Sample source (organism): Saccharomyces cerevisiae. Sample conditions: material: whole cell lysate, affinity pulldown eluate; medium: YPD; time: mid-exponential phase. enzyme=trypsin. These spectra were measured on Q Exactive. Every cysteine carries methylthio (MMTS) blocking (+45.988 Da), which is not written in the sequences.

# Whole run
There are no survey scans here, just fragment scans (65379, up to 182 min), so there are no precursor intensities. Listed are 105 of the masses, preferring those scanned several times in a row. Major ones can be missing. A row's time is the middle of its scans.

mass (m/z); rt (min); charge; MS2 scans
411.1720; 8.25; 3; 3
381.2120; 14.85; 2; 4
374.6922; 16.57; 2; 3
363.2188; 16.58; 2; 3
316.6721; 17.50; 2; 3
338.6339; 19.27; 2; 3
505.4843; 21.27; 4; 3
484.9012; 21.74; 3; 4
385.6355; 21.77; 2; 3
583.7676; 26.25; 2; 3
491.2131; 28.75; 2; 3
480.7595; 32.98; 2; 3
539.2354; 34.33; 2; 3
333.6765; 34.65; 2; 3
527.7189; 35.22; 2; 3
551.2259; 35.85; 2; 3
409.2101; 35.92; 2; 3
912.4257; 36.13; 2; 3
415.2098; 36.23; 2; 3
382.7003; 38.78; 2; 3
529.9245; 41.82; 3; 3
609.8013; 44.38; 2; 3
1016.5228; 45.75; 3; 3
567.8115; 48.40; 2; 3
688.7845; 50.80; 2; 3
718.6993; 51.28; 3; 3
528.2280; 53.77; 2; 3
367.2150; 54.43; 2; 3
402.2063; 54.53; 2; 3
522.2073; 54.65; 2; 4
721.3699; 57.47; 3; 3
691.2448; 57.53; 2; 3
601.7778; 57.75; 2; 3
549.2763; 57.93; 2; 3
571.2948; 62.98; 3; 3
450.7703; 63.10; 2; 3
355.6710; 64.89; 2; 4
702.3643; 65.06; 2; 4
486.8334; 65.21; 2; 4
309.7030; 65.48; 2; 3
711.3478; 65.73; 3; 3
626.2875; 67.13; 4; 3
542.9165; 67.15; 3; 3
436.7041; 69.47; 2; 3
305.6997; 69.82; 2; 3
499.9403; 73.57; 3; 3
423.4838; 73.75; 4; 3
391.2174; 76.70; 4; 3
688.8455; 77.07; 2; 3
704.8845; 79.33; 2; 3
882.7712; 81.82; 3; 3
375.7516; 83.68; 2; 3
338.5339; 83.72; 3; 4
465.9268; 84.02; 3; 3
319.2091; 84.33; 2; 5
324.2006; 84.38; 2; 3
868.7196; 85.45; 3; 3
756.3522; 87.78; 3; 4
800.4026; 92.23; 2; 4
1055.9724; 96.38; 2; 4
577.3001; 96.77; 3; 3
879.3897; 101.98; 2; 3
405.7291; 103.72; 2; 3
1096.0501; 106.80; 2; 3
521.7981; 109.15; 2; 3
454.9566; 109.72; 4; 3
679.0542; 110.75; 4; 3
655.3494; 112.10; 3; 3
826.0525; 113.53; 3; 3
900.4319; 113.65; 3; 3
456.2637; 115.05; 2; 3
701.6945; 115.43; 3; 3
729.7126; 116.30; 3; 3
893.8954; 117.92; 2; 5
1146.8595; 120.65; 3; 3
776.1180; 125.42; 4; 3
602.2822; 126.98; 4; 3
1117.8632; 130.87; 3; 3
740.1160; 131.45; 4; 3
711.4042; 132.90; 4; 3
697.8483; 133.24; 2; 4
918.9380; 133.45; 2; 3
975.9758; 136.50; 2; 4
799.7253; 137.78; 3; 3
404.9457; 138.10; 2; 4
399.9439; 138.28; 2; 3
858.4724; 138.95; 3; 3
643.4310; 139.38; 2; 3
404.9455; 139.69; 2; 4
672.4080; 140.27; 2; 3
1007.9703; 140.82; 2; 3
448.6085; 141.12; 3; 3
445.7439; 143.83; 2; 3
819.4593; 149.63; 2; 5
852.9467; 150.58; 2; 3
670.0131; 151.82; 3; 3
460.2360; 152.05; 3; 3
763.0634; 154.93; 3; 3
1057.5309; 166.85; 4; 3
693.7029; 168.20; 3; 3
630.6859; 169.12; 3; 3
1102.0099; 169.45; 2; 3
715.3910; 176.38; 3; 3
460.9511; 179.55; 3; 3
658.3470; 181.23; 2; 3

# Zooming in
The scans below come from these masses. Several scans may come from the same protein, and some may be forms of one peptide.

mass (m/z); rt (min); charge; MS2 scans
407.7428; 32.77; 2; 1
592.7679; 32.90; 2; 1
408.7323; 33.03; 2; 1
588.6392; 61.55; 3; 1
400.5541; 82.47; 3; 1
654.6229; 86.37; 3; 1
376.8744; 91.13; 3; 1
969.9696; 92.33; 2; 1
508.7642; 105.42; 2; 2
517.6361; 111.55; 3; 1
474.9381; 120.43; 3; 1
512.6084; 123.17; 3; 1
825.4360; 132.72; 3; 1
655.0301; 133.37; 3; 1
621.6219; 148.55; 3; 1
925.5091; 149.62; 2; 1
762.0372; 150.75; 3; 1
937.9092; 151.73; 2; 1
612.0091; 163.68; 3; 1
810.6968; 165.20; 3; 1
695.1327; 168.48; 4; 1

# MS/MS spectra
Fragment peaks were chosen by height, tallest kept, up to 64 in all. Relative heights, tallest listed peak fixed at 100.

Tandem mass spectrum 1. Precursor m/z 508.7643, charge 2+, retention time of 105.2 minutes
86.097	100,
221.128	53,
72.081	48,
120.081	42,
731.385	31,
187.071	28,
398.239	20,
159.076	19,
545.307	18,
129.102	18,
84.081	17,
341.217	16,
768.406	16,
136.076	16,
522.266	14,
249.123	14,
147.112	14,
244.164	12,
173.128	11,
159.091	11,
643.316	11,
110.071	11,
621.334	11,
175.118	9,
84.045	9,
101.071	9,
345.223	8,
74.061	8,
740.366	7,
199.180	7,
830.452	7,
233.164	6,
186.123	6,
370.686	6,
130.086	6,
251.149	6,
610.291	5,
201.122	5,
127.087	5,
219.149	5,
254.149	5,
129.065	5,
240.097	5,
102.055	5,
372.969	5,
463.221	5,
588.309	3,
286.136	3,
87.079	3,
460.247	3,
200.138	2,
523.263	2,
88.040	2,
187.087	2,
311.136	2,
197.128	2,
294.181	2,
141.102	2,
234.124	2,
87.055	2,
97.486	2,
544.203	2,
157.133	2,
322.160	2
Match: DAVWFGPPK (99%)
Source protein: NADP-specific glutamate dehydrogenase 2 (GDH3, P39708)
Labelled peaks:
86.097	100 unassigned,
221.128	53 unassigned,
72.081	48 imm(V),
120.081	42 imm(F),
731.385	31 y6,
187.071	28 b2,
398.239	20 y4,
159.076	19 a2,
545.307	18 y5,
129.102	18 y1-18,
84.081	17 imm(K-17),
341.217	16 y3,
768.406	16 unassigned,
136.076	16 unassigned,
522.266	14 unassigned,
249.123	14 unassigned,
147.112	14 y1,
244.164	12 y2,
173.128	11 unassigned,
159.091	11 imm(W),
643.316	11 unassigned,
110.071	11 unassigned,
621.334	11 unassigned,
175.118	9 unassigned,
84.045	9 unassigned,
101.071	9 unassigned,
345.223	8 unassigned,
74.061	8 unassigned,
740.366	7 unassigned,
199.180	7 unassigned,
830.452	7 y7,
233.164	6 unassigned,
186.123	6 unassigned,
370.686	6 unassigned,
130.086	6 y1-17,
251.149	6 unassigned,
610.291	5 unassigned,
201.122	5 unassigned,
127.087	5 unassigned,
219.149	5 unassigned,
254.149	5 unassigned,
129.065	5 unassigned,
240.097	5 unassigned,
102.055	5 unassigned,
372.969	5 unassigned,
463.221	5 unassigned,
588.309	3 unassigned,
286.136	3 b3,
87.079	3 unassigned,
460.247	3 unassigned,
200.138	2 unassigned,
523.263	2 unassigned,
88.040	2 a1,
187.087	2 unassigned,
311.136	2 unassigned,
197.128	2 unassigned,
294.181	2 unassigned,
141.102	2 unassigned,
234.124	2 unassigned,
87.055	2 unassigned,
97.486	2 unassigned,
544.203	2 unassigned,
157.133	2 unassigned,
322.160	2 unassigned

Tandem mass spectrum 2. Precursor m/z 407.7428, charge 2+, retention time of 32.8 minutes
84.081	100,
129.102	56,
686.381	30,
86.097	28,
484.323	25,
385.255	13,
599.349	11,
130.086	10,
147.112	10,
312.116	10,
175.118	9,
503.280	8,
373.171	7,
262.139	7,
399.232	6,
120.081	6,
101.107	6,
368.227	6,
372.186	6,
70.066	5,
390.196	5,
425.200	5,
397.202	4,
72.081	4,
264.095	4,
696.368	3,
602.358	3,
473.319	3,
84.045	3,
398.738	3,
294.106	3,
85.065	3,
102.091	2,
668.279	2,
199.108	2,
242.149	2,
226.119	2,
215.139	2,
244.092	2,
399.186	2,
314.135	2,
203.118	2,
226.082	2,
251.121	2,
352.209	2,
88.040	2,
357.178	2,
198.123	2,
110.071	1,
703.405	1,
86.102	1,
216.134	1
Match: KSDVPLR (99%)
Source protein: ATP-dependent permease PDR12 (PDR12, Q02785)
Labelled peaks:
84.081	100 imm(K-17),
129.102	56 unassigned,
686.381	30 y6,
86.097	28 imm(L/I),
484.323	25 y4,
385.255	13 y3,
599.349	11 y5,
130.086	10 unassigned,
147.112	10 unassigned,
312.116	10 unassigned,
175.118	9 y1,
503.280	8 unassigned,
373.171	7 unassigned,
262.139	7 unassigned,
399.232	6 precursor-17(2+),
120.081	6 unassigned,
101.107	6 a1,
368.227	6 y3-17,
372.186	6 unassigned,
70.066	5 imm(P),
390.196	5 unassigned,
425.200	5 unassigned,
397.202	4 unassigned,
72.081	4 imm(V),
264.095	4 unassigned,
696.368	3 unassigned,
602.358	3 unassigned,
473.319	3 unassigned,
84.045	3 unassigned,
398.738	3 precursor-18(2+),
294.106	3 unassigned,
85.065	3 unassigned,
102.091	2 unassigned,
668.279	2 unassigned,
199.108	2 b2-17,
242.149	2 unassigned,
226.119	2 unassigned,
215.139	2 unassigned,
244.092	2 unassigned,
399.186	2 internal SDVP,
314.135	2 b3-17,
203.118	2 unassigned,
226.082	2 unassigned,
251.121	2 unassigned,
352.209	2 unassigned,
88.040	2 imm(D),
357.178	2 unassigned,
198.123	2 b2-18,
110.071	1 unassigned,
703.405	1 unassigned,
86.102	1 unassigned,
216.134	1 b2

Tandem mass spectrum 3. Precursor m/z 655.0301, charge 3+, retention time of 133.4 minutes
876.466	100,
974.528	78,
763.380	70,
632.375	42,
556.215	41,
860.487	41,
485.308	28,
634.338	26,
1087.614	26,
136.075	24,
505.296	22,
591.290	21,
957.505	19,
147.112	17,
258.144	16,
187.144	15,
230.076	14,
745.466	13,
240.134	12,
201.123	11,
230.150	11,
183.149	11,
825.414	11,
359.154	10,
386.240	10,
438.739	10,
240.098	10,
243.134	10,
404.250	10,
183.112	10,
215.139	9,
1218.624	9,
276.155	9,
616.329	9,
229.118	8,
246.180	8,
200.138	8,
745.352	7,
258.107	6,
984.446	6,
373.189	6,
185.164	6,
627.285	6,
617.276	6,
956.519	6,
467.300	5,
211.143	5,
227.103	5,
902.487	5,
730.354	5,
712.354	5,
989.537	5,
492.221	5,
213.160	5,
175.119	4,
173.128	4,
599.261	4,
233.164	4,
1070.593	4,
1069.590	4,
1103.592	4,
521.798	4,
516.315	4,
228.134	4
Match: KGTVVFLDNILEETKEK (99%)
Source protein: Arginine--tRNA ligase, cytoplasmic (YDR341C, Q05506)
Labelled peaks:
876.466	100 y7,
974.528	78 b9,
763.380	70 y6,
632.375	42 b6,
556.215	41 unassigned,
860.487	41 b8,
485.308	28 b5,
634.338	26 y5,
1087.614	26 b10,
136.075	24 unassigned,
505.296	22 y4,
591.290	21 unassigned,
957.505	19 b9-17,
147.112	17 y1,
258.144	16 y2-18,
187.144	15 unassigned,
230.076	14 internal DN,
745.466	13 b7,
240.134	12 unassigned,
201.123	11 internal TV,
230.150	11 internal TK,
183.149	11 unassigned,
825.414	11 unassigned,
359.154	10 unassigned,
386.240	10 b4,
438.739	10 y7(2+),
240.098	10 unassigned,
243.134	10 internal LE,
404.250	10 y3,
183.112	10 internal TV-18,
215.139	9 internal LE-28,
1218.624	9 y10,
276.155	9 y2,
616.329	9 y5-18,
229.118	8 internal LD,
246.180	8 unassigned,
200.138	8 internal NI-28,
745.352	7 unassigned,
258.107	6 unassigned,
984.446	6 unassigned,
373.189	6 y6-18(2+),
185.164	6 unassigned,
627.285	6 unassigned,
617.276	6 unassigned,
956.519	6 b9-18,
467.300	5 b5-18,
211.143	5 unassigned,
227.103	5 unassigned,
902.487	5 unassigned,
730.354	5 unassigned,
712.354	5 unassigned,
989.537	5 unassigned,
492.221	5 unassigned,
213.160	5 unassigned,
175.119	4 unassigned,
173.128	4 internal TV-28,
599.261	4 unassigned,
233.164	4 unassigned,
1070.593	4 b10-17,
1069.590	4 unassigned,
1103.592	4 y9,
521.798	4 unassigned,
516.315	4 unassigned,
228.134	4 internal NI

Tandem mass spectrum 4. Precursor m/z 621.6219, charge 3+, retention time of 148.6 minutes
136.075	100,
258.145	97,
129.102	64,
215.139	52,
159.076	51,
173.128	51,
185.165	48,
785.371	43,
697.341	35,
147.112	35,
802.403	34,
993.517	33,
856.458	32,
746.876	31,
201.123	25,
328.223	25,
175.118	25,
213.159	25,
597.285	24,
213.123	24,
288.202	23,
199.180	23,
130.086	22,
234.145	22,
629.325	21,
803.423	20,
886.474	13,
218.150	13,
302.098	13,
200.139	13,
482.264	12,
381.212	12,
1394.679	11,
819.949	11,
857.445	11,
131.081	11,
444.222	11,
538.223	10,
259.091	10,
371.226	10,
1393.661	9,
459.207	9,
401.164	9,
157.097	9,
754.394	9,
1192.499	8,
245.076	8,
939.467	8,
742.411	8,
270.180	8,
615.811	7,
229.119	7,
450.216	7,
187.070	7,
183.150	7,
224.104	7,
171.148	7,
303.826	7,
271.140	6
Match: SLEEIVDEYSTFSESK (99%)
Source protein: NADP-specific glutamate dehydrogenase 2 (GDH3, P39708)
Labelled peaks:
136.075	100 imm(Y),
258.145	97 unassigned,
129.102	64 y1-18,
215.139	52 unassigned,
159.076	51 unassigned,
173.128	51 a2,
185.165	48 unassigned,
785.371	43 y7,
697.341	35 unassigned,
147.112	35 y1,
802.403	34 unassigned,
993.517	33 unassigned,
856.458	32 unassigned,
746.876	31 unassigned,
201.123	25 b2,
328.223	25 unassigned,
175.118	25 unassigned,
213.159	25 unassigned,
597.285	24 y5,
213.123	24 unassigned,
288.202	23 unassigned,
199.180	23 unassigned,
130.086	22 y1-17,
234.145	22 y2,
629.325	21 unassigned,
803.423	20 unassigned,
886.474	13 unassigned,
218.150	13 unassigned,
302.098	13 unassigned,
200.139	13 unassigned,
482.264	12 unassigned,
381.212	12 unassigned,
1394.679	11 unassigned,
819.949	11 unassigned,
857.445	11 unassigned,
131.081	11 unassigned,
444.222	11 unassigned,
538.223	10 unassigned,
259.091	10 unassigned,
371.226	10 unassigned,
1393.661	9 unassigned,
459.207	9 b4,
401.164	9 unassigned,
157.097	9 unassigned,
754.394	9 unassigned,
1192.499	8 y10,
245.076	8 unassigned,
939.467	8 unassigned,
742.411	8 unassigned,
270.180	8 unassigned,
615.811	7 unassigned,
229.119	7 unassigned,
450.216	7 y4,
187.070	7 unassigned,
183.150	7 unassigned,
224.104	7 unassigned,
171.148	7 unassigned,
303.826	7 unassigned,
271.140	6 unassigned

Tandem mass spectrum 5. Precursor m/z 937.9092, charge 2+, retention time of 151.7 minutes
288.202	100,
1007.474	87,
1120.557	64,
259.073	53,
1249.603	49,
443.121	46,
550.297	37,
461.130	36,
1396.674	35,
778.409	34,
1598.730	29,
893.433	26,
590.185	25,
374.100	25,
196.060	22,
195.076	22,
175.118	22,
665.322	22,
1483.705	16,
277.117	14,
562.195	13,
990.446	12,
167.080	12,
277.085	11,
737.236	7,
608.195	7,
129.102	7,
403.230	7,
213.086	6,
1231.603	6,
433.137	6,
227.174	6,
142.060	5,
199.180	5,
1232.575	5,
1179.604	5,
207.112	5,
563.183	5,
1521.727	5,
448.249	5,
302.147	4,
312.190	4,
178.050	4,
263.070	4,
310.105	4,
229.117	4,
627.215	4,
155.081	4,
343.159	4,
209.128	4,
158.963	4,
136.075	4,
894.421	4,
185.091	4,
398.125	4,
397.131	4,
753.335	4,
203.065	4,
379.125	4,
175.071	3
Match: EM(ox)DSFEINDLDFDLR (99%)
Source protein: ATP-dependent permease PDR12 (PDR12, Q02785)
Labelled peaks:
288.202	100 y2,
1007.474	87 y8,
1120.557	64 y9,
259.073	53 b2-18,
1249.603	49 y10,
443.121	46 unassigned,
550.297	37 y4,
461.130	36 b4-18,
1396.674	35 y11,
778.409	34 y6,
1598.730	29 y13,
893.433	26 y7,
590.185	25 unassigned,
374.100	25 b3-18,
196.060	22 unassigned,
195.076	22 unassigned,
175.118	22 y1,
665.322	22 y5,
1483.705	16 y12,
277.117	14 internal FE,
562.195	13 unassigned,
990.446	12 y8-17,
167.080	12 unassigned,
277.085	11 b2,
737.236	7 b6-18,
608.195	7 b5-18,
129.102	7 unassigned,
403.230	7 y3,
213.086	6 b2-64,
1231.603	6 y10-18,
433.137	6 unassigned,
227.174	6 unassigned,
142.060	5 unassigned,
199.180	5 unassigned,
1232.575	5 y10-17,
1179.604	5 unassigned,
207.112	5 unassigned,
563.183	5 unassigned,
1521.727	5 unassigned,
448.249	5 unassigned,
302.147	4 unassigned,
312.190	4 unassigned,
178.050	4 unassigned,
263.070	4 internal M(ox)D,
310.105	4 unassigned,
229.117	4 internal DL,
627.215	4 unassigned,
155.081	4 unassigned,
343.159	4 internal IND,
209.128	4 unassigned,
158.963	4 unassigned,
136.075	4 unassigned,
894.421	4 unassigned,
185.091	4 unassigned,
398.125	4 unassigned,
397.131	4 unassigned,
753.335	4 unassigned,
203.065	4 internal DS,
379.125	4 unassigned,
175.071	3 internal DS-28

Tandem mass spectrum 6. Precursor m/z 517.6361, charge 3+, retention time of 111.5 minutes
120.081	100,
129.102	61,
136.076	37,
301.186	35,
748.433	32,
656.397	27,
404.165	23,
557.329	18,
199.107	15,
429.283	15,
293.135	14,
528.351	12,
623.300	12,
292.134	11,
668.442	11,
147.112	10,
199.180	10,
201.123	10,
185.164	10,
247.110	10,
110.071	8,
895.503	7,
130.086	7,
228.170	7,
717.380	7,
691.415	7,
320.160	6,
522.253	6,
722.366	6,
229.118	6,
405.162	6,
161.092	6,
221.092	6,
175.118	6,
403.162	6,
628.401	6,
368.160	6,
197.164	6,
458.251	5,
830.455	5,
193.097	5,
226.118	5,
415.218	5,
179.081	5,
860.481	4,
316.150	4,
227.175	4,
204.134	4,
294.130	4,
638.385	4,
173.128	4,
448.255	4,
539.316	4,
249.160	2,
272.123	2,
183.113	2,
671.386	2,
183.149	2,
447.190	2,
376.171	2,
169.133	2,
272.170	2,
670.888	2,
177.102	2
Match: KLLSDVFGYVKPGK (99%)
Source protein: ATP-dependent permease PDR12 (PDR12, Q02785)
Labelled peaks:
120.081	100 imm(F),
129.102	61 y1-18,
136.076	37 imm(Y),
301.186	35 y3,
748.433	32 y7,
656.397	27 b6,
404.165	23 unassigned,
557.329	18 b5,
199.107	15 unassigned,
429.283	15 y4,
293.135	14 unassigned,
528.351	12 y5,
623.300	12 unassigned,
292.134	11 unassigned,
668.442	11 unassigned,
147.112	10 y1,
199.180	10 internal LL-28,
201.123	10 internal LS,
185.164	10 unassigned,
247.110	10 unassigned,
110.071	8 unassigned,
895.503	7 y8,
130.086	7 y1-17,
228.170	7 internal VK,
717.380	7 unassigned,
691.415	7 y6,
320.160	6 internal GYV,
522.253	6 unassigned,
722.366	6 unassigned,
229.118	6 unassigned,
405.162	6 unassigned,
161.092	6 unassigned,
221.092	6 internal GY,
175.118	6 unassigned,
403.162	6 unassigned,
628.401	6 a6,
368.160	6 internal FGY,
197.164	6 unassigned,
458.251	5 unassigned,
830.455	5 unassigned,
193.097	5 internal GY-28,
226.118	5 unassigned,
415.218	5 internal LSDV,
179.081	5 unassigned,
860.481	4 b8,
316.150	4 internal LSD,
227.175	4 internal LL,
204.134	4 y2,
294.130	4 unassigned,
638.385	4 b6-18,
173.128	4 internal LS-28,
448.255	4 y8(2+),
539.316	4 b5-18,
249.160	2 unassigned,
272.123	2 unassigned,
183.113	2 internal LS-18,
671.386	2 unassigned,
183.149	2 unassigned,
447.190	2 unassigned,
376.171	2 unassigned,
169.133	2 b3-18(2+),
272.170	2 unassigned,
670.888	2 unassigned,
177.102	2 unassigned

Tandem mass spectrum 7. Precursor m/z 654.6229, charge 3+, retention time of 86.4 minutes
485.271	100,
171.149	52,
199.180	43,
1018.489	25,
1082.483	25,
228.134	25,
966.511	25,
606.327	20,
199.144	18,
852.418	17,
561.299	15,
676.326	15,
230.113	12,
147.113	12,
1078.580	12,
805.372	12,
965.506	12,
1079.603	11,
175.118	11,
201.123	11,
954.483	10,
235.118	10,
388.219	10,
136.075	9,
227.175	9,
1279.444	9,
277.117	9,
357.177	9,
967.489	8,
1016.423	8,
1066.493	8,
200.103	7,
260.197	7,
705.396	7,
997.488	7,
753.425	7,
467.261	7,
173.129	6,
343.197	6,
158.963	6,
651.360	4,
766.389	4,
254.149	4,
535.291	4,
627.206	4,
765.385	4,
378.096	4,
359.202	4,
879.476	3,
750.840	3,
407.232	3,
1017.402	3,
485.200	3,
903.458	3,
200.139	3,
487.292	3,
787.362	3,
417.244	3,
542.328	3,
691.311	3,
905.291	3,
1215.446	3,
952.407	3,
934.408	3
Match: VVCNPHEYNIM(ox)DPPSGK (90%)
Source protein: ATP-dependent permease PDR12 (PDR12, Q02785)
Labelled peaks:
485.271	100 y5,
171.149	52 a2,
199.180	43 unassigned,
1018.489	25 unassigned,
1082.483	25 unassigned,
228.134	25 unassigned,
966.511	25 unassigned,
606.327	20 unassigned,
199.144	18 b2,
852.418	17 unassigned,
561.299	15 unassigned,
676.326	15 unassigned,
230.113	12 unassigned,
147.113	12 y1,
1078.580	12 unassigned,
805.372	12 unassigned,
965.506	12 unassigned,
1079.603	11 unassigned,
175.118	11 unassigned,
201.123	11 unassigned,
954.483	10 unassigned,
235.118	10 unassigned,
388.219	10 y4,
136.075	9 imm(Y),
227.175	9 unassigned,
1279.444	9 unassigned,
277.117	9 unassigned,
357.177	9 unassigned,
967.489	8 unassigned,
1016.423	8 unassigned,
1066.493	8 unassigned,
200.103	7 unassigned,
260.197	7 unassigned,
705.396	7 unassigned,
997.488	7 unassigned,
753.425	7 unassigned,
467.261	7 y5-18,
173.129	6 unassigned,
343.197	6 unassigned,
158.963	6 unassigned,
651.360	4 unassigned,
766.389	4 unassigned,
254.149	4 unassigned,
535.291	4 unassigned,
627.206	4 unassigned,
765.385	4 unassigned,
378.096	4 unassigned,
359.202	4 unassigned,
879.476	3 unassigned,
750.840	3 y13(2+),
407.232	3 unassigned,
1017.402	3 unassigned,
485.200	3 unassigned,
903.458	3 unassigned,
200.139	3 unassigned,
487.292	3 unassigned,
787.362	3 unassigned,
417.244	3 unassigned,
542.328	3 unassigned,
691.311	3 unassigned,
905.291	3 unassigned,
1215.446	3 unassigned,
952.407	3 unassigned,
934.408	3 unassigned

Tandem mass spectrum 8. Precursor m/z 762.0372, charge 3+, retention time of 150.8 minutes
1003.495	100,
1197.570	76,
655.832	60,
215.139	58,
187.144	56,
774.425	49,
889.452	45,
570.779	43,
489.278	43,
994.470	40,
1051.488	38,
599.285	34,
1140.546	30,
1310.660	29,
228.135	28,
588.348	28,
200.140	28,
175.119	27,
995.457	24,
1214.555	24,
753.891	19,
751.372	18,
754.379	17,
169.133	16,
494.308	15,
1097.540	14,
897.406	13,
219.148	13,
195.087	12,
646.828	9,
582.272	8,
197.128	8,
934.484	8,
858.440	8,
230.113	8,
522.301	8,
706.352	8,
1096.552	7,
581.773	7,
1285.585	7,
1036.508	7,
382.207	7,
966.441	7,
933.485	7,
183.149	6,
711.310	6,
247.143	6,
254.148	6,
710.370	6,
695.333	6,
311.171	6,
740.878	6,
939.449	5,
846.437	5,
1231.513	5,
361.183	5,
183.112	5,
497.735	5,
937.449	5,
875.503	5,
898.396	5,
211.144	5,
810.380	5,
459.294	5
Match: NLTAVGVDASAAYGPSVEEMFR (90%)
Source protein: ATP-dependent permease PDR12 (PDR12, Q02785)
Labelled peaks:
1003.495	100 unassigned,
1197.570	76 unassigned,
655.832	60 unassigned,
215.139	58 unassigned,
187.144	56 unassigned,
774.425	49 unassigned,
889.452	45 unassigned,
570.779	43 unassigned,
489.278	43 unassigned,
994.470	40 y8,
1051.488	38 y9,
599.285	34 unassigned,
1140.546	30 unassigned,
1310.660	29 unassigned,
228.135	28 b2,
588.348	28 unassigned,
200.140	28 a2,
175.119	27 y1,
995.457	24 unassigned,
1214.555	24 y10,
753.891	19 unassigned,
751.372	18 unassigned,
754.379	17 unassigned,
169.133	16 unassigned,
494.308	15 unassigned,
1097.540	14 unassigned,
897.406	13 y7,
219.148	13 unassigned,
195.087	12 unassigned,
646.828	9 unassigned,
582.272	8 y4,
197.128	8 unassigned,
934.484	8 unassigned,
858.440	8 unassigned,
230.113	8 unassigned,
522.301	8 unassigned,
706.352	8 unassigned,
1096.552	7 unassigned,
581.773	7 unassigned,
1285.585	7 y11,
1036.508	7 unassigned,
382.207	7 b4-18,
966.441	7 unassigned,
933.485	7 unassigned,
183.149	6 unassigned,
711.310	6 y5,
247.143	6 unassigned,
254.148	6 unassigned,
710.370	6 unassigned,
695.333	6 unassigned,
311.171	6 b3-18,
740.878	6 unassigned,
939.449	5 unassigned,
846.437	5 unassigned,
1231.513	5 unassigned,
361.183	5 unassigned,
183.112	5 unassigned,
497.735	5 y8(2+),
937.449	5 unassigned,
875.503	5 unassigned,
898.396	5 unassigned,
211.144	5 unassigned,
810.380	5 y6,
459.294	5 unassigned

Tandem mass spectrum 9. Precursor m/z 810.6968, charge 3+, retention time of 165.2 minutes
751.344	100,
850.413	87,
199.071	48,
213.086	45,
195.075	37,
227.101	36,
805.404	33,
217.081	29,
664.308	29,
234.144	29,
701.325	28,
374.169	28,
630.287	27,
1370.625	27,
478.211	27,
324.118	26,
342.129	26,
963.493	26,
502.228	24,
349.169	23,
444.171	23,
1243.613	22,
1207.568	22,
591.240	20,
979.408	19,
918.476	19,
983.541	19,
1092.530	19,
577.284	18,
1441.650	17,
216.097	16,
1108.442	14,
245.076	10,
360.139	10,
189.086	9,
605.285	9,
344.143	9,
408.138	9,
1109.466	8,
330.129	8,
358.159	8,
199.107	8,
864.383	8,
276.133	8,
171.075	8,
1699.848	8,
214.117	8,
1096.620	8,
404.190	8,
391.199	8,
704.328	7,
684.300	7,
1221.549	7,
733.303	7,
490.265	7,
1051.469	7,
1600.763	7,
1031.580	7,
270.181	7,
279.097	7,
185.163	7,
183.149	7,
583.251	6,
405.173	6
Match: (ac)-TSEPEFQQAYDEIVSSVEDSK (99%)
Source protein: NADP-specific glutamate dehydrogenase 2 (GDH3, P39708)
Labelled peaks:
751.344	100 y7,
850.413	87 y8,
199.071	48 internal SE-18,
213.086	45 b2-18,
195.075	37 unassigned,
227.101	36 internal EP,
805.404	33 unassigned,
217.081	29 internal SE,
664.308	29 y6,
234.144	29 y2,
701.325	28 internal PEFQQA,
374.169	28 internal PEF,
630.287	27 internal PEFQQ,
1370.625	27 y12,
478.211	27 y4,
324.118	26 unassigned,
342.129	26 b3-18,
963.493	26 y9,
502.228	24 internal PEFQ,
349.169	23 y3,
444.171	23 unassigned,
1243.613	22 unassigned,
1207.568	22 y11,
591.240	20 unassigned,
979.408	19 unassigned,
918.476	19 unassigned,
983.541	19 unassigned,
1092.530	19 y10,
577.284	18 y5,
1441.650	17 y13,
216.097	16 unassigned,
1108.442	14 unassigned,
245.076	10 internal DE,
360.139	10 b3,
189.086	9 internal SE-28,
605.285	9 unassigned,
344.143	9 internal VED,
408.138	9 internal YDE,
1109.466	8 unassigned,
330.129	8 unassigned,
358.159	8 internal DEI,
199.107	8 internal EP-28,
864.383	8 unassigned,
276.133	8 internal FQ,
171.075	8 unassigned,
1699.848	8 unassigned,
214.117	8 unassigned,
1096.620	8 unassigned,
404.190	8 internal FQQ,
391.199	8 unassigned,
704.328	7 unassigned,
684.300	7 unassigned,
1221.549	7 unassigned,
733.303	7 b6,
490.265	7 unassigned,
1051.469	7 unassigned,
1600.763	7 unassigned,
1031.580	7 unassigned,
270.181	7 unassigned,
279.097	7 internal YD,
185.163	7 unassigned,
183.149	7 unassigned,
583.251	6 unassigned,
405.173	6 internal EFQ

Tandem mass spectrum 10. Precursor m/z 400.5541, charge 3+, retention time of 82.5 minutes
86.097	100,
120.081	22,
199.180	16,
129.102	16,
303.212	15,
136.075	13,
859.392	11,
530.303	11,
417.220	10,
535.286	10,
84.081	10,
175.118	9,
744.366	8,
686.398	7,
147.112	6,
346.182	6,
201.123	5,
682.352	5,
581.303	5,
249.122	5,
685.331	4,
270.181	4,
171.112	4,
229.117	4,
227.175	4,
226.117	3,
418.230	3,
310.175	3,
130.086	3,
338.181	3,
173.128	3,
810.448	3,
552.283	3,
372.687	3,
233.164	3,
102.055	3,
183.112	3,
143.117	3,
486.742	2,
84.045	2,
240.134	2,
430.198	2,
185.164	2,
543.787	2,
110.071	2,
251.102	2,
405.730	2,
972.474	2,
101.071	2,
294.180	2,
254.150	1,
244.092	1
Match: IFEKFPQYK (95%)
Source protein: NADP-specific glutamate dehydrogenase 2 (GDH3, P39708)
Labelled peaks:
86.097	100 imm(L/I),
120.081	22 imm(F),
199.180	16 unassigned,
129.102	16 y1-18,
303.212	15 unassigned,
136.075	13 imm(Y),
859.392	11 unassigned,
530.303	11 unassigned,
417.220	10 unassigned,
535.286	10 y4,
84.081	10 imm(K-17),
175.118	9 unassigned,
744.366	8 unassigned,
686.398	7 unassigned,
147.112	6 y1,
346.182	6 unassigned,
201.123	5 unassigned,
682.352	5 y5,
581.303	5 unassigned,
249.122	5 unassigned,
685.331	4 unassigned,
270.181	4 unassigned,
171.112	4 unassigned,
229.117	4 unassigned,
227.175	4 unassigned,
226.117	3 internal PQ,
418.230	3 unassigned,
310.175	3 y2,
130.086	3 y1-17,
338.181	3 unassigned,
173.128	3 unassigned,
810.448	3 y6,
552.283	3 internal FEKF,
372.687	3 unassigned,
233.164	3 a2,
102.055	3 imm(E),
183.112	3 unassigned,
143.117	3 unassigned,
486.742	2 unassigned,
84.045	2 imm(E-18),
240.134	2 unassigned,
430.198	2 unassigned,
185.164	2 unassigned,
543.787	2 y8(2+),
110.071	2 unassigned,
251.102	2 unassigned,
405.730	2 y6(2+),
972.474	2 unassigned,
101.071	2 imm(Q),
294.180	2 unassigned,
254.150	1 unassigned,
244.092	1 unassigned

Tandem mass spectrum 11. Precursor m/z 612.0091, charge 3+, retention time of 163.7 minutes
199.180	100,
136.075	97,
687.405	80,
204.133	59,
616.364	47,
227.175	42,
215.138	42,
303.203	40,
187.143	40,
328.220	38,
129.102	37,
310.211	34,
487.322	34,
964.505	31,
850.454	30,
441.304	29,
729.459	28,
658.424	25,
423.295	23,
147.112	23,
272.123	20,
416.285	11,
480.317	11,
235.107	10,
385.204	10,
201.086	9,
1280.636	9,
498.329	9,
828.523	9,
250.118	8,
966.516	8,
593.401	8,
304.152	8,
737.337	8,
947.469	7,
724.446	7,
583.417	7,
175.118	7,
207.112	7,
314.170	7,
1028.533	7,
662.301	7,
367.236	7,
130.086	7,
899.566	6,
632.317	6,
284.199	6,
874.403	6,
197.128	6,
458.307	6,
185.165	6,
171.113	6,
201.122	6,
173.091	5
Match: IITLLGMQNYAEALVGK (99%)
Source protein: ATP-dependent permease PDR12 (PDR12, Q02785)
Labelled peaks:
199.180	100 a2,
136.075	97 imm(Y),
687.405	80 y7,
204.133	59 y2,
616.364	47 y6,
227.175	42 b2,
215.138	42 internal IT,
303.203	40 y3,
187.143	40 internal IT-28,
328.220	38 b3,
129.102	37 y1-18,
310.211	34 b3-18,
487.322	34 y5,
964.505	31 y9,
850.454	30 y8,
441.304	29 b4,
729.459	28 unassigned,
658.424	25 unassigned,
423.295	23 b4-18,
147.112	23 y1,
272.123	20 internal AEA,
416.285	11 y4,
480.317	11 unassigned,
235.107	10 internal YA,
385.204	10 internal AEAL,
201.086	9 internal AE,
1280.636	9 y12,
498.329	9 unassigned,
828.523	9 unassigned,
250.118	8 unassigned,
966.516	8 unassigned,
593.401	8 b6-18,
304.152	8 unassigned,
737.337	8 unassigned,
947.469	7 y9-17,
724.446	7 b7-18,
583.417	7 unassigned,
175.118	7 unassigned,
207.112	7 internal YA-28,
314.170	7 internal EAL,
1028.533	7 unassigned,
662.301	7 unassigned,
367.236	7 unassigned,
130.086	7 y1-17,
899.566	6 unassigned,
632.317	6 unassigned,
284.199	6 unassigned,
874.403	6 unassigned,
197.128	6 internal IT-18,
458.307	6 unassigned,
185.165	6 unassigned,
171.113	6 internal LG,
201.122	6 unassigned,
173.091	5 internal AE-28

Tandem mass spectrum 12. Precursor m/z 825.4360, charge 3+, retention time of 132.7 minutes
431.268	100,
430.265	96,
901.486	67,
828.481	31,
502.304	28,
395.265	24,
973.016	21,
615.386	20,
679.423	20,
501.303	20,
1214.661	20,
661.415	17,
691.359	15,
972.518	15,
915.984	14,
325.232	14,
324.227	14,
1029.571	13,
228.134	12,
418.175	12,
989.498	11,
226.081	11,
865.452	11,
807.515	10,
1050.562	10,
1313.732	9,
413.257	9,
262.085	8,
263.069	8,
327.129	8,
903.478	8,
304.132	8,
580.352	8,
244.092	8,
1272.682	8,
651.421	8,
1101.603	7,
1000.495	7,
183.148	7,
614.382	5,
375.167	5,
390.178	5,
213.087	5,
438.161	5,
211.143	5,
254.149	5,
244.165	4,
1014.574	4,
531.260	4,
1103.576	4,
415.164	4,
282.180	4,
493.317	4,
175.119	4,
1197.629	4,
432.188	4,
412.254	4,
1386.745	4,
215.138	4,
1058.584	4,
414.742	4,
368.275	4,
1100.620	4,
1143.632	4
Match: INM(ox)GVITGDMLVNAKPLPASFNR (99%)
Source protein: ATP-dependent permease PDR12 (PDR12, Q02785)
Labelled peaks:
431.268	100 unassigned,
430.265	96 unassigned,
901.486	67 y8,
828.481	31 unassigned,
502.304	28 unassigned,
395.265	24 unassigned,
973.016	21 y18(2+) iso1,
615.386	20 unassigned,
679.423	20 unassigned,
501.303	20 unassigned,
1214.661	20 y11,
661.415	17 unassigned,
691.359	15 y6,
972.518	15 y18(2+),
915.984	14 y17(2+),
325.232	14 unassigned,
324.227	14 unassigned,
1029.571	13 y9,
228.134	12 b2,
418.175	12 internal NM(ox)GV,
989.498	11 unassigned,
226.081	11 unassigned,
865.452	11 y16(2+),
807.515	10 unassigned,
1050.562	10 y20(2+),
1313.732	9 y12,
413.257	9 unassigned,
262.085	8 unassigned,
263.069	8 unassigned,
327.129	8 unassigned,
903.478	8 unassigned,
304.132	8 internal M(ox)GV,
580.352	8 unassigned,
244.092	8 unassigned,
1272.682	8 unassigned,
651.421	8 unassigned,
1101.603	7 unassigned,
1000.495	7 unassigned,
183.148	7 unassigned,
614.382	5 unassigned,
375.167	5 b3,
390.178	5 unassigned,
213.087	5 unassigned,
438.161	5 unassigned,
211.143	5 unassigned,
254.149	5 unassigned,
244.165	4 unassigned,
1014.574	4 unassigned,
531.260	4 b5,
1103.576	4 unassigned,
415.164	4 b4-17,
282.180	4 internal LPA,
493.317	4 unassigned,
175.119	4 y1,
1197.629	4 y11-17,
432.188	4 b4,
412.254	4 unassigned,
1386.745	4 unassigned,
215.138	4 unassigned,
1058.584	4 unassigned,
414.742	4 unassigned,
368.275	4 unassigned,
1100.620	4 y10,
1143.632	4 unassigned

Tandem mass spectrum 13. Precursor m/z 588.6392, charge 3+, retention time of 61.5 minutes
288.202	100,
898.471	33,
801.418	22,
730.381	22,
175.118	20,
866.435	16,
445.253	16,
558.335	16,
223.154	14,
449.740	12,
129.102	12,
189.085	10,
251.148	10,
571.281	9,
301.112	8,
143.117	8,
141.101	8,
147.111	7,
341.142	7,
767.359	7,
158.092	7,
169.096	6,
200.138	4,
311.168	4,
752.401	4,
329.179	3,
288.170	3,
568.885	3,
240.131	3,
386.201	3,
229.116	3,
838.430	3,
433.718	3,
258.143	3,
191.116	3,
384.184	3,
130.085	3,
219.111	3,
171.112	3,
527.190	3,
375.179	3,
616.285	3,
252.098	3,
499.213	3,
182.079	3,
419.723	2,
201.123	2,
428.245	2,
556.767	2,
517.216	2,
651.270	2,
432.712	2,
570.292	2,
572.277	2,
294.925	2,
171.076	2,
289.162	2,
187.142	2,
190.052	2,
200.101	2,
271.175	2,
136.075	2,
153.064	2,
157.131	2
Match: HIGKDTDVPAGDIGVGGR (99%)
Source protein: NADP-specific glutamate dehydrogenase 2 (GDH3, P39708)
Labelled peaks:
288.202	100 unassigned,
898.471	33 y10,
801.418	22 y9,
730.381	22 y8,
175.118	20 y1,
866.435	16 b8,
445.253	16 y5,
558.335	16 y6,
223.154	14 a2,
449.740	12 y10(2+),
129.102	12 unassigned,
189.085	10 unassigned,
251.148	10 b2,
571.281	9 unassigned,
301.112	8 unassigned,
143.117	8 internal IG-28,
141.101	8 internal PA-28,
147.111	7 unassigned,
341.142	7 internal PAGD,
767.359	7 b7,
158.092	7 y1-17,
169.096	6 internal PA,
200.138	4 unassigned,
311.168	4 unassigned,
752.401	4 unassigned,
329.179	3 unassigned,
288.170	3 unassigned,
568.885	3 unassigned,
240.131	3 unassigned,
386.201	3 unassigned,
229.116	3 internal DI,
838.430	3 unassigned,
433.718	3 b8(2+),
258.143	3 unassigned,
191.116	3 unassigned,
384.184	3 b7(2+),
130.085	3 unassigned,
219.111	3 unassigned,
171.112	3 internal IG,
527.190	3 unassigned,
375.179	3 b7-18(2+),
616.285	3 unassigned,
252.098	3 unassigned,
499.213	3 unassigned,
182.079	3 unassigned,
419.723	2 unassigned,
201.123	2 internal DI-28,
428.245	2 unassigned,
556.767	2 unassigned,
517.216	2 unassigned,
651.270	2 unassigned,
432.712	2 unassigned,
570.292	2 unassigned,
572.277	2 unassigned,
294.925	2 unassigned,
171.076	2 unassigned,
289.162	2 y3,
187.142	2 unassigned,
190.052	2 unassigned,
200.101	2 unassigned,
271.175	2 unassigned,
136.075	2 unassigned,
153.064	2 unassigned,
157.131	2 unassigned

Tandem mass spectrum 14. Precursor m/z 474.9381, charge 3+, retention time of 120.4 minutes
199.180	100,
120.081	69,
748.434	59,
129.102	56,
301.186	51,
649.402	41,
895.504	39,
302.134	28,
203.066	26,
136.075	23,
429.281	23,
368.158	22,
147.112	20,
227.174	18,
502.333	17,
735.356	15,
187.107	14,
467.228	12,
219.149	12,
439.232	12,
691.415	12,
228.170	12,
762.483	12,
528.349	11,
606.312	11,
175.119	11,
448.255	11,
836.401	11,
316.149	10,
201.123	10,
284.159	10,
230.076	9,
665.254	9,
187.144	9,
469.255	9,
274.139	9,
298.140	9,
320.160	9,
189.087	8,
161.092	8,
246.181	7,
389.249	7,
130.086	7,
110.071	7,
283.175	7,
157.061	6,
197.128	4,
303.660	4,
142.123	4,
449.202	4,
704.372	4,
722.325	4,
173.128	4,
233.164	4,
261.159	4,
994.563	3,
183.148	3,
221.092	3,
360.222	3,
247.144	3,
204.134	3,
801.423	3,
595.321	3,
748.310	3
Relative to scan 6, the neutral mass is about 128.09 Da lighter. Recurring here: scan 6's y2, y3, y4, y5, y6, y7, y8 and y8(2+).
Match: LLSDVFGYVKPGK (99%)
Source protein: ATP-dependent permease PDR12 (PDR12, Q02785)
Labelled peaks:
199.180	100 a2,
120.081	69 imm(F),
748.434	59 y7,
129.102	56 y1-18,
301.186	51 y3,
649.402	41 unassigned,
895.504	39 y8,
302.134	28 internal SDV,
203.066	26 internal SD,
136.075	23 imm(Y),
429.281	23 y4,
368.158	22 internal FGY,
147.112	20 y1,
227.174	18 b2,
502.333	17 unassigned,
735.356	15 unassigned,
187.107	14 y2-17,
467.228	12 internal VFGY,
219.149	12 internal VF-28,
439.232	12 unassigned,
691.415	12 y6,
228.170	12 internal VK,
762.483	12 unassigned,
528.349	11 y5,
606.312	11 unassigned,
175.119	11 unassigned,
448.255	11 y8(2+),
836.401	11 unassigned,
316.149	10 internal LSD,
201.123	10 internal LS,
284.159	10 y3-17,
230.076	9 unassigned,
665.254	9 unassigned,
187.144	9 unassigned,
469.255	9 unassigned,
274.139	9 unassigned,
298.140	9 internal LSD-18,
320.160	9 internal GYV,
189.087	8 unassigned,
161.092	8 unassigned,
246.181	7 unassigned,
389.249	7 unassigned,
130.086	7 y1-17,
110.071	7 unassigned,
283.175	7 y3-18,
157.061	6 unassigned,
197.128	4 unassigned,
303.660	4 unassigned,
142.123	4 unassigned,
449.202	4 internal SDVF,
704.372	4 unassigned,
722.325	4 unassigned,
173.128	4 internal LS-28,
233.164	4 unassigned,
261.159	4 unassigned,
994.563	3 y9,
183.148	3 unassigned,
221.092	3 internal GY,
360.222	3 unassigned,
247.144	3 internal VF,
204.134	3 y2,
801.423	3 unassigned,
595.321	3 unassigned,
748.310	3 unassigned

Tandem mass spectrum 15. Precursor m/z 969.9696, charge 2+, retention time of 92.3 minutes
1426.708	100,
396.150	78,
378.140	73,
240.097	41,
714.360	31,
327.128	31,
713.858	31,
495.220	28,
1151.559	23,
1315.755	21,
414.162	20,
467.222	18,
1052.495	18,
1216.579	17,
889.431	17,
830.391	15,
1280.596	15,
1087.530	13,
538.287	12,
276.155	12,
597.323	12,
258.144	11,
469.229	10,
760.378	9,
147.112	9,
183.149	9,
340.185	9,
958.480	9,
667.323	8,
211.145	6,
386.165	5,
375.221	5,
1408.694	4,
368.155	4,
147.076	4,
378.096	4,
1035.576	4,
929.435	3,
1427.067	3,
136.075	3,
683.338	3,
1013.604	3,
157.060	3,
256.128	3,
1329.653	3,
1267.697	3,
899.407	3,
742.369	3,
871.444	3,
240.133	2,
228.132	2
Match: (pyro)-QQSSVPLEEKYEYVEK (99%)
Source protein: ATP-dependent permease PDR12 (PDR12, Q02785)
Labelled peaks:
1426.708	100 y11,
396.150	78 b4-18,
378.140	73 unassigned,
240.097	41 b2,
714.360	31 y11(2+) iso1,
327.128	31 b3,
713.858	31 y11(2+),
495.220	28 b5-18,
1151.559	23 unassigned,
1315.755	21 unassigned,
414.162	20 b4,
467.222	18 unassigned,
1052.495	18 unassigned,
1216.579	17 y9,
889.431	17 unassigned,
830.391	15 y6,
1280.596	15 unassigned,
1087.530	13 y8,
538.287	12 y4,
276.155	12 y2,
597.323	12 internal PLEEK,
258.144	11 y2-18,
469.229	10 internal PLEE,
760.378	9 unassigned,
147.112	9 y1,
183.149	9 internal PL-28,
340.185	9 internal PLE,
958.480	9 y7,
667.323	8 y5,
211.145	6 internal PL,
386.165	5 a4,
375.221	5 y3,
1408.694	4 y11-18,
368.155	4 unassigned,
147.076	4 unassigned,
378.096	4 unassigned,
1035.576	4 unassigned,
929.435	3 unassigned,
1427.067	3 unassigned,
136.075	3 imm(Y),
683.338	3 unassigned,
1013.604	3 unassigned,
157.060	3 unassigned,
256.128	3 unassigned,
1329.653	3 y10,
1267.697	3 unassigned,
899.407	3 unassigned,
742.369	3 unassigned,
871.444	3 unassigned,
240.133	2 unassigned,
228.132	2 unassigned

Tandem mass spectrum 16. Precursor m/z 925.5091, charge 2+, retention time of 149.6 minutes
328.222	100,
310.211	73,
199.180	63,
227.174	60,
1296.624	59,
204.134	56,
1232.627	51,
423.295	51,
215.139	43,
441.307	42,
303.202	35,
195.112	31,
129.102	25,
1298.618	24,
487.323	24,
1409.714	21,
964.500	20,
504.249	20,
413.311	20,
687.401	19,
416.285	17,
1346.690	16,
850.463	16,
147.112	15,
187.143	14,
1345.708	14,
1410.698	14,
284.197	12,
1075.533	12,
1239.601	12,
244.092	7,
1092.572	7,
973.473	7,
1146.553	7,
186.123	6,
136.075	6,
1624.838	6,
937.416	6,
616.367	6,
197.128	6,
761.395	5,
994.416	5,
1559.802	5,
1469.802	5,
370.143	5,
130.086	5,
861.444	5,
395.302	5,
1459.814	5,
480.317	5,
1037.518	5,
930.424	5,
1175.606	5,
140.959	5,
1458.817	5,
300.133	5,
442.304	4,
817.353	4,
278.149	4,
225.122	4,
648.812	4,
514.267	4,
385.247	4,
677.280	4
Against scan 11, the neutral mass is about 16.00 Da heavier. Recurring here: that scan's y2, y3, y4, y5, y6, y7, y8 and y9. Shifted by that mass: scan 11's y12 to 1296.624.
Match: IITLLGM(ox)QNYAEALVGK (99%)
Source protein: ATP-dependent permease PDR12 (PDR12, Q02785)
Labelled peaks:
328.222	100 b3,
310.211	73 b3-18,
199.180	63 a2,
227.174	60 b2,
1296.624	59 y12,
204.134	56 y2,
1232.627	51 y12-64,
423.295	51 b4-18,
215.139	43 internal IT,
441.307	42 b4,
303.202	35 y3,
195.112	31 unassigned,
129.102	25 y1-18,
1298.618	24 unassigned,
487.323	24 y5,
1409.714	21 y13,
964.500	20 y9,
504.249	20 unassigned,
413.311	20 a4,
687.401	19 y7,
416.285	17 y4,
1346.690	16 unassigned,
850.463	16 y8,
147.112	15 y1,
187.143	14 internal IT-28,
1345.708	14 y13-64,
1410.698	14 unassigned,
284.197	12 internal LLG,
1075.533	12 y10-17,
1239.601	12 y11,
244.092	7 unassigned,
1092.572	7 y10,
973.473	7 unassigned,
1146.553	7 unassigned,
186.123	6 y2-18,
136.075	6 imm(Y),
1624.838	6 unassigned,
937.416	6 unassigned,
616.367	6 y6,
197.128	6 internal IT-18,
761.395	5 unassigned,
994.416	5 unassigned,
1559.802	5 unassigned,
1469.802	5 unassigned,
370.143	5 unassigned,
130.086	5 y1-17,
861.444	5 unassigned,
395.302	5 unassigned,
1459.814	5 unassigned,
480.317	5 unassigned,
1037.518	5 unassigned,
930.424	5 unassigned,
1175.606	5 y11-64,
140.959	5 unassigned,
1458.817	5 unassigned,
300.133	5 unassigned,
442.304	4 unassigned,
817.353	4 unassigned,
278.149	4 unassigned,
225.122	4 unassigned,
648.812	4 y12(2+),
514.267	4 unassigned,
385.247	4 unassigned,
677.280	4 unassigned

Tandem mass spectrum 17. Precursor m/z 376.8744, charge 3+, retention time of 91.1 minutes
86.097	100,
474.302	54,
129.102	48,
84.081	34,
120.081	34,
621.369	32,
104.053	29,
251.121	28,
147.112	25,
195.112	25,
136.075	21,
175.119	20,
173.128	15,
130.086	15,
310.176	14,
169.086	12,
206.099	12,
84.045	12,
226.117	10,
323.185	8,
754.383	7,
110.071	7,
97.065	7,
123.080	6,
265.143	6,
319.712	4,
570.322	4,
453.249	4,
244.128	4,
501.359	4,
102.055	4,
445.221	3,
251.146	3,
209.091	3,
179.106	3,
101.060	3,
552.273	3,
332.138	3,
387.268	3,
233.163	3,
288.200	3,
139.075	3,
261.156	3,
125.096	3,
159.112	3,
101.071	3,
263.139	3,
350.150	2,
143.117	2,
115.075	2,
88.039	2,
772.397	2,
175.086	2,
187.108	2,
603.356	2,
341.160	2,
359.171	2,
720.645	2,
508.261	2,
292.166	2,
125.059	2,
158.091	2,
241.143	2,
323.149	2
Match: unidentified

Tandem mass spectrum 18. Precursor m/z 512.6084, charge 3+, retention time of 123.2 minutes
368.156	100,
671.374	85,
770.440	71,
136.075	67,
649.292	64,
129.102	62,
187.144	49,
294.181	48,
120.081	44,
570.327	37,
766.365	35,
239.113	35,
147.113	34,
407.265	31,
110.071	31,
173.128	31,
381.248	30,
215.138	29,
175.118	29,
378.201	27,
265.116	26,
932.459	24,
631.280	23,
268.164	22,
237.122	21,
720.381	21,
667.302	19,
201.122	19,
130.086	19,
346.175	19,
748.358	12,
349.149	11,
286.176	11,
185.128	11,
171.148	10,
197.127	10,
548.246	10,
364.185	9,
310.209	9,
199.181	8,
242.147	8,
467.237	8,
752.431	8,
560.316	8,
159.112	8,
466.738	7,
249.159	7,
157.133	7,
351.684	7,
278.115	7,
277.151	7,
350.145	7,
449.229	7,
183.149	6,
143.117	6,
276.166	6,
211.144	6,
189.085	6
Match: THEPTTVVTYLFK (99%)
Source protein: Arginine--tRNA ligase, cytoplasmic (YDR341C, Q05506)
Labelled peaks:
368.156	100 b3,
671.374	85 y5,
770.440	71 y6,
136.075	67 imm(Y),
649.292	64 b6-18,
129.102	62 y1-18,
187.144	49 unassigned,
294.181	48 y2,
120.081	44 imm(F),
570.327	37 y4,
766.365	35 b7,
239.113	35 b2,
147.113	34 y1,
407.265	31 y3,
110.071	31 imm(H),
173.128	31 internal TV-28,
381.248	30 unassigned,
215.138	29 unassigned,
175.118	29 unassigned,
378.201	27 internal TYL,
265.116	26 internal TY,
932.459	24 unassigned,
631.280	23 unassigned,
268.164	22 unassigned,
237.122	21 internal TY-28,
720.381	21 unassigned,
667.302	19 b6,
201.122	19 internal TV,
130.086	19 y1-17,
346.175	19 internal VTY-18,
748.358	12 b7-18,
349.149	11 unassigned,
286.176	11 unassigned,
185.128	11 unassigned,
171.148	10 unassigned,
197.127	10 unassigned,
548.246	10 b5-18,
364.185	9 internal VTY,
310.209	9 unassigned,
199.181	8 unassigned,
242.147	8 unassigned,
467.237	8 unassigned,
752.431	8 y6-18,
560.316	8 unassigned,
159.112	8 unassigned,
466.738	7 unassigned,
249.159	7 unassigned,
157.133	7 unassigned,
351.684	7 unassigned,
278.115	7 unassigned,
277.151	7 y2-17,
350.145	7 b3-18,
449.229	7 unassigned,
183.149	6 unassigned,
143.117	6 unassigned,
276.166	6 unassigned,
211.144	6 unassigned,
189.085	6 unassigned

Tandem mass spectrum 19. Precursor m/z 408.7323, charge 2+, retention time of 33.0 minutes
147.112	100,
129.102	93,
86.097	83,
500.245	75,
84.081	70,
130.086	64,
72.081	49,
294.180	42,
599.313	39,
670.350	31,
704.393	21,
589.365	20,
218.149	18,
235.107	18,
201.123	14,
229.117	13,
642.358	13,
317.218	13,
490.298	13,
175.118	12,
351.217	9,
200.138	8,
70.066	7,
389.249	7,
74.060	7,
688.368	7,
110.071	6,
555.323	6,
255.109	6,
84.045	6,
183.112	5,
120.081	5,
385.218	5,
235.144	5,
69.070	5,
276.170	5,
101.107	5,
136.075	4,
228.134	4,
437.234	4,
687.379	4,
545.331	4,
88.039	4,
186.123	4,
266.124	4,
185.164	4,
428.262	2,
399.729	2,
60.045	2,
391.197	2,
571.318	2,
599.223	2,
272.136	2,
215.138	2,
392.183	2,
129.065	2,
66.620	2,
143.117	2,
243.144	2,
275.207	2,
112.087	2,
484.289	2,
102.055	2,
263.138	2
Match: DRLDVAK (99%)
Source protein: ATP-dependent permease PDR12 (PDR12, Q02785)
Labelled peaks:
147.112	100 y1,
129.102	93 y1-18,
86.097	83 imm(L/I),
500.245	75 b4,
84.081	70 imm(K-17),
130.086	64 y1-17,
72.081	49 imm(V),
294.180	42 unassigned,
599.313	39 b5,
670.350	31 b6,
704.393	21 unassigned,
589.365	20 unassigned,
218.149	18 y2,
235.107	18 unassigned,
201.123	14 y2-17,
229.117	13 internal LD,
642.358	13 a6,
317.218	13 y3,
490.298	13 unassigned,
175.118	12 unassigned,
351.217	9 y6(2+),
200.138	8 y2-18,
70.066	7 unassigned,
389.249	7 unassigned,
74.060	7 unassigned,
688.368	7 unassigned,
110.071	6 unassigned,
555.323	6 unassigned,
255.109	6 b2-17,
84.045	6 unassigned,
183.112	5 unassigned,
120.081	5 unassigned,
385.218	5 b3,
235.144	5 unassigned,
69.070	5 unassigned,
276.170	5 unassigned,
101.107	5 imm(K),
136.075	4 unassigned,
228.134	4 unassigned,
437.234	4 unassigned,
687.379	4 unassigned,
545.331	4 y5,
88.039	4 a1,
186.123	4 unassigned,
266.124	4 unassigned,
185.164	4 unassigned,
428.262	2 unassigned,
399.729	2 precursor-18(2+),
60.045	2 unassigned,
391.197	2 unassigned,
571.318	2 a5,
599.223	2 unassigned,
272.136	2 b2,
215.138	2 unassigned,
392.183	2 unassigned,
129.065	2 unassigned,
66.620	2 unassigned,
143.117	2 unassigned,
243.144	2 unassigned,
275.207	2 unassigned,
112.087	2 imm(R-17),
484.289	2 internal RLDV,
102.055	2 unassigned,
263.138	2 unassigned

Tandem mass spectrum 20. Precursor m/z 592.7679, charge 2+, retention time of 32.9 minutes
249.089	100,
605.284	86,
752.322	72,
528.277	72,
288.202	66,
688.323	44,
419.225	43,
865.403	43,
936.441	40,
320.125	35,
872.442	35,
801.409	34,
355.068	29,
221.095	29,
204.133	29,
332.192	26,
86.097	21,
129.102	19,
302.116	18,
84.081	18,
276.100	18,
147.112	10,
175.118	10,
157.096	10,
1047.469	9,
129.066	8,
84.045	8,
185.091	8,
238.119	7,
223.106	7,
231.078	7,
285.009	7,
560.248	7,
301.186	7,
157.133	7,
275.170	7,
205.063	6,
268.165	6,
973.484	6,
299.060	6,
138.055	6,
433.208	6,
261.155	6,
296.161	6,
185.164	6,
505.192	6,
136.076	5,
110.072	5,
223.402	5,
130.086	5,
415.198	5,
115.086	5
Match: M(ox)TALM(ox)GESGAGK (99%)
Source protein: ATP-dependent permease PDR12 (PDR12, Q02785) (or a close relative)
Labelled peaks:
249.089	100 b2,
605.284	86 y7,
752.322	72 y8,
528.277	72 unassigned,
288.202	66 unassigned,
688.323	44 y8-64,
419.225	43 y5,
865.403	43 y9,
936.441	40 y10,
320.125	35 b3,
872.442	35 y10-64,
801.409	34 y9-64,
355.068	29 unassigned,
221.095	29 a2,
204.133	29 y2,
332.192	26 y4,
86.097	21 imm(L/I),
129.102	19 y1-18,
302.116	18 b3-18,
84.081	18 imm(K-17),
276.100	18 unassigned,
147.112	10 y1,
175.118	10 unassigned,
157.096	10 unassigned,
1047.469	9 unassigned,
129.066	8 internal GA,
84.045	8 imm(E-18),
185.091	8 b2-64,
238.119	7 unassigned,
223.106	7 unassigned,
231.078	7 b2-18,
285.009	7 unassigned,
560.248	7 unassigned,
301.186	7 unassigned,
157.133	7 unassigned,
275.170	7 y3,
205.063	6 internal M(ox)G,
268.165	6 unassigned,
973.484	6 y11-64,
299.060	6 unassigned,
138.055	6 unassigned,
433.208	6 b4,
261.155	6 unassigned,
296.161	6 unassigned,
185.164	6 unassigned,
505.192	6 unassigned,
136.076	5 unassigned,
110.072	5 unassigned,
223.402	5 unassigned,
130.086	5 y1-17,
415.198	5 b4-18,
115.086	5 unassigned

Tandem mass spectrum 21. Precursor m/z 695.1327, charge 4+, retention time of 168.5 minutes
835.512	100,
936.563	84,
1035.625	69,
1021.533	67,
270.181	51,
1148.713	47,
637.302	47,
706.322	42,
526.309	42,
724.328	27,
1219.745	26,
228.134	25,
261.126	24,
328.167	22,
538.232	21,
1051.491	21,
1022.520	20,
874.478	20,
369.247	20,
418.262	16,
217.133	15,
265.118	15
Match: LM(ox)YNVSPFTYVVQALVTPLVHNKK (90%)
Source protein: ATP-dependent permease PDR12 (PDR12, Q02785)
Labelled peaks:
835.512	100 y7,
936.563	84 y8,
1035.625	69 y9,
1021.533	67 unassigned,
270.181	51 unassigned,
1148.713	47 y10,
637.302	47 b5,
706.322	42 b6-18,
526.309	42 y4,
724.328	27 b6,
1219.745	26 y11,
228.134	25 internal VQ,
261.126	24 b2,
328.167	22 unassigned,
538.232	21 b4,
1051.491	21 b9-18,
1022.520	20 unassigned,
874.478	20 unassigned,
369.247	20 unassigned,
418.262	16 y7(2+),
217.133	15 unassigned,
265.118	15 internal TY

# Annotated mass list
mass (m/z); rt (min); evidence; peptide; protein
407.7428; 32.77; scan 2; KSDVPLR; PDR12
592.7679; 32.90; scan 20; M(ox)TALM(ox)GESGAGK; PDR12 (or a close relative)
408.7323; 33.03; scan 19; DRLDVAK; PDR12
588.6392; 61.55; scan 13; HIGKDTDVPAGDIGVGGR; GDH3
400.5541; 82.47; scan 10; IFEKFPQYK; GDH3
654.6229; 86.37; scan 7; VVCNPHEYNIM(ox)DPPSGK; PDR12
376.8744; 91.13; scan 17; no label; -
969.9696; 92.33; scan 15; (pyro)-QQSSVPLEEKYEYVEK; PDR12
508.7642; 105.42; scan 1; DAVWFGPPK; GDH3
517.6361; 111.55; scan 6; KLLSDVFGYVKPGK; PDR12
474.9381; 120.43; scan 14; LLSDVFGYVKPGK; PDR12
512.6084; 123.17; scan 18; THEPTTVVTYLFK; YDR341C
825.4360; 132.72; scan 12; INM(ox)GVITGDMLVNAKPLPASFNR; PDR12
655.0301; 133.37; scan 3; KGTVVFLDNILEETKEK; YDR341C
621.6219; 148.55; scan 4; SLEEIVDEYSTFSESK; GDH3
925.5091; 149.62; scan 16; IITLLGM(ox)QNYAEALVGK; PDR12
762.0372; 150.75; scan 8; NLTAVGVDASAAYGPSVEEMFR; PDR12
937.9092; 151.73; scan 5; EM(ox)DSFEINDLDFDLR; PDR12
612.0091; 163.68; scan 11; IITLLGMQNYAEALVGK; PDR12
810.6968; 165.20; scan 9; (ac)-TSEPEFQQAYDEIVSSVEDSK; GDH3
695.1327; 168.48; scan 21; LM(ox)YNVSPFTYVVQALVTPLVHNKK; PDR12

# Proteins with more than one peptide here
- Scans 1, 4, 9, 10 and 13: 5 peptides of NADP-specific glutamate dehydrogenase 2 (GDH3, P39708). These scans cover residues 2-31, 140-157, 277-292 and 364-372 of its 457 residues.
- Scans 2, 5, 6, 7, 8, 11, 12, 14, 15, 16, 19, 20 and 21: 12 peptides of ATP-dependent permease PDR12 (PDR12, Q02785). These scans cover residues 78-92, 118-139, 155-161, 465-471, 859-884, 895-917, 946-978 and 1353-1393 of its 1511 residues. 1 of the peptides could also come from a close relative.
- Scans 3 and 18: 2 peptides of Arginine--tRNA ligase, cytoplasmic (YDR341C, Q05506). These scans cover residues 412-428 and 544-556 of its 607 residues.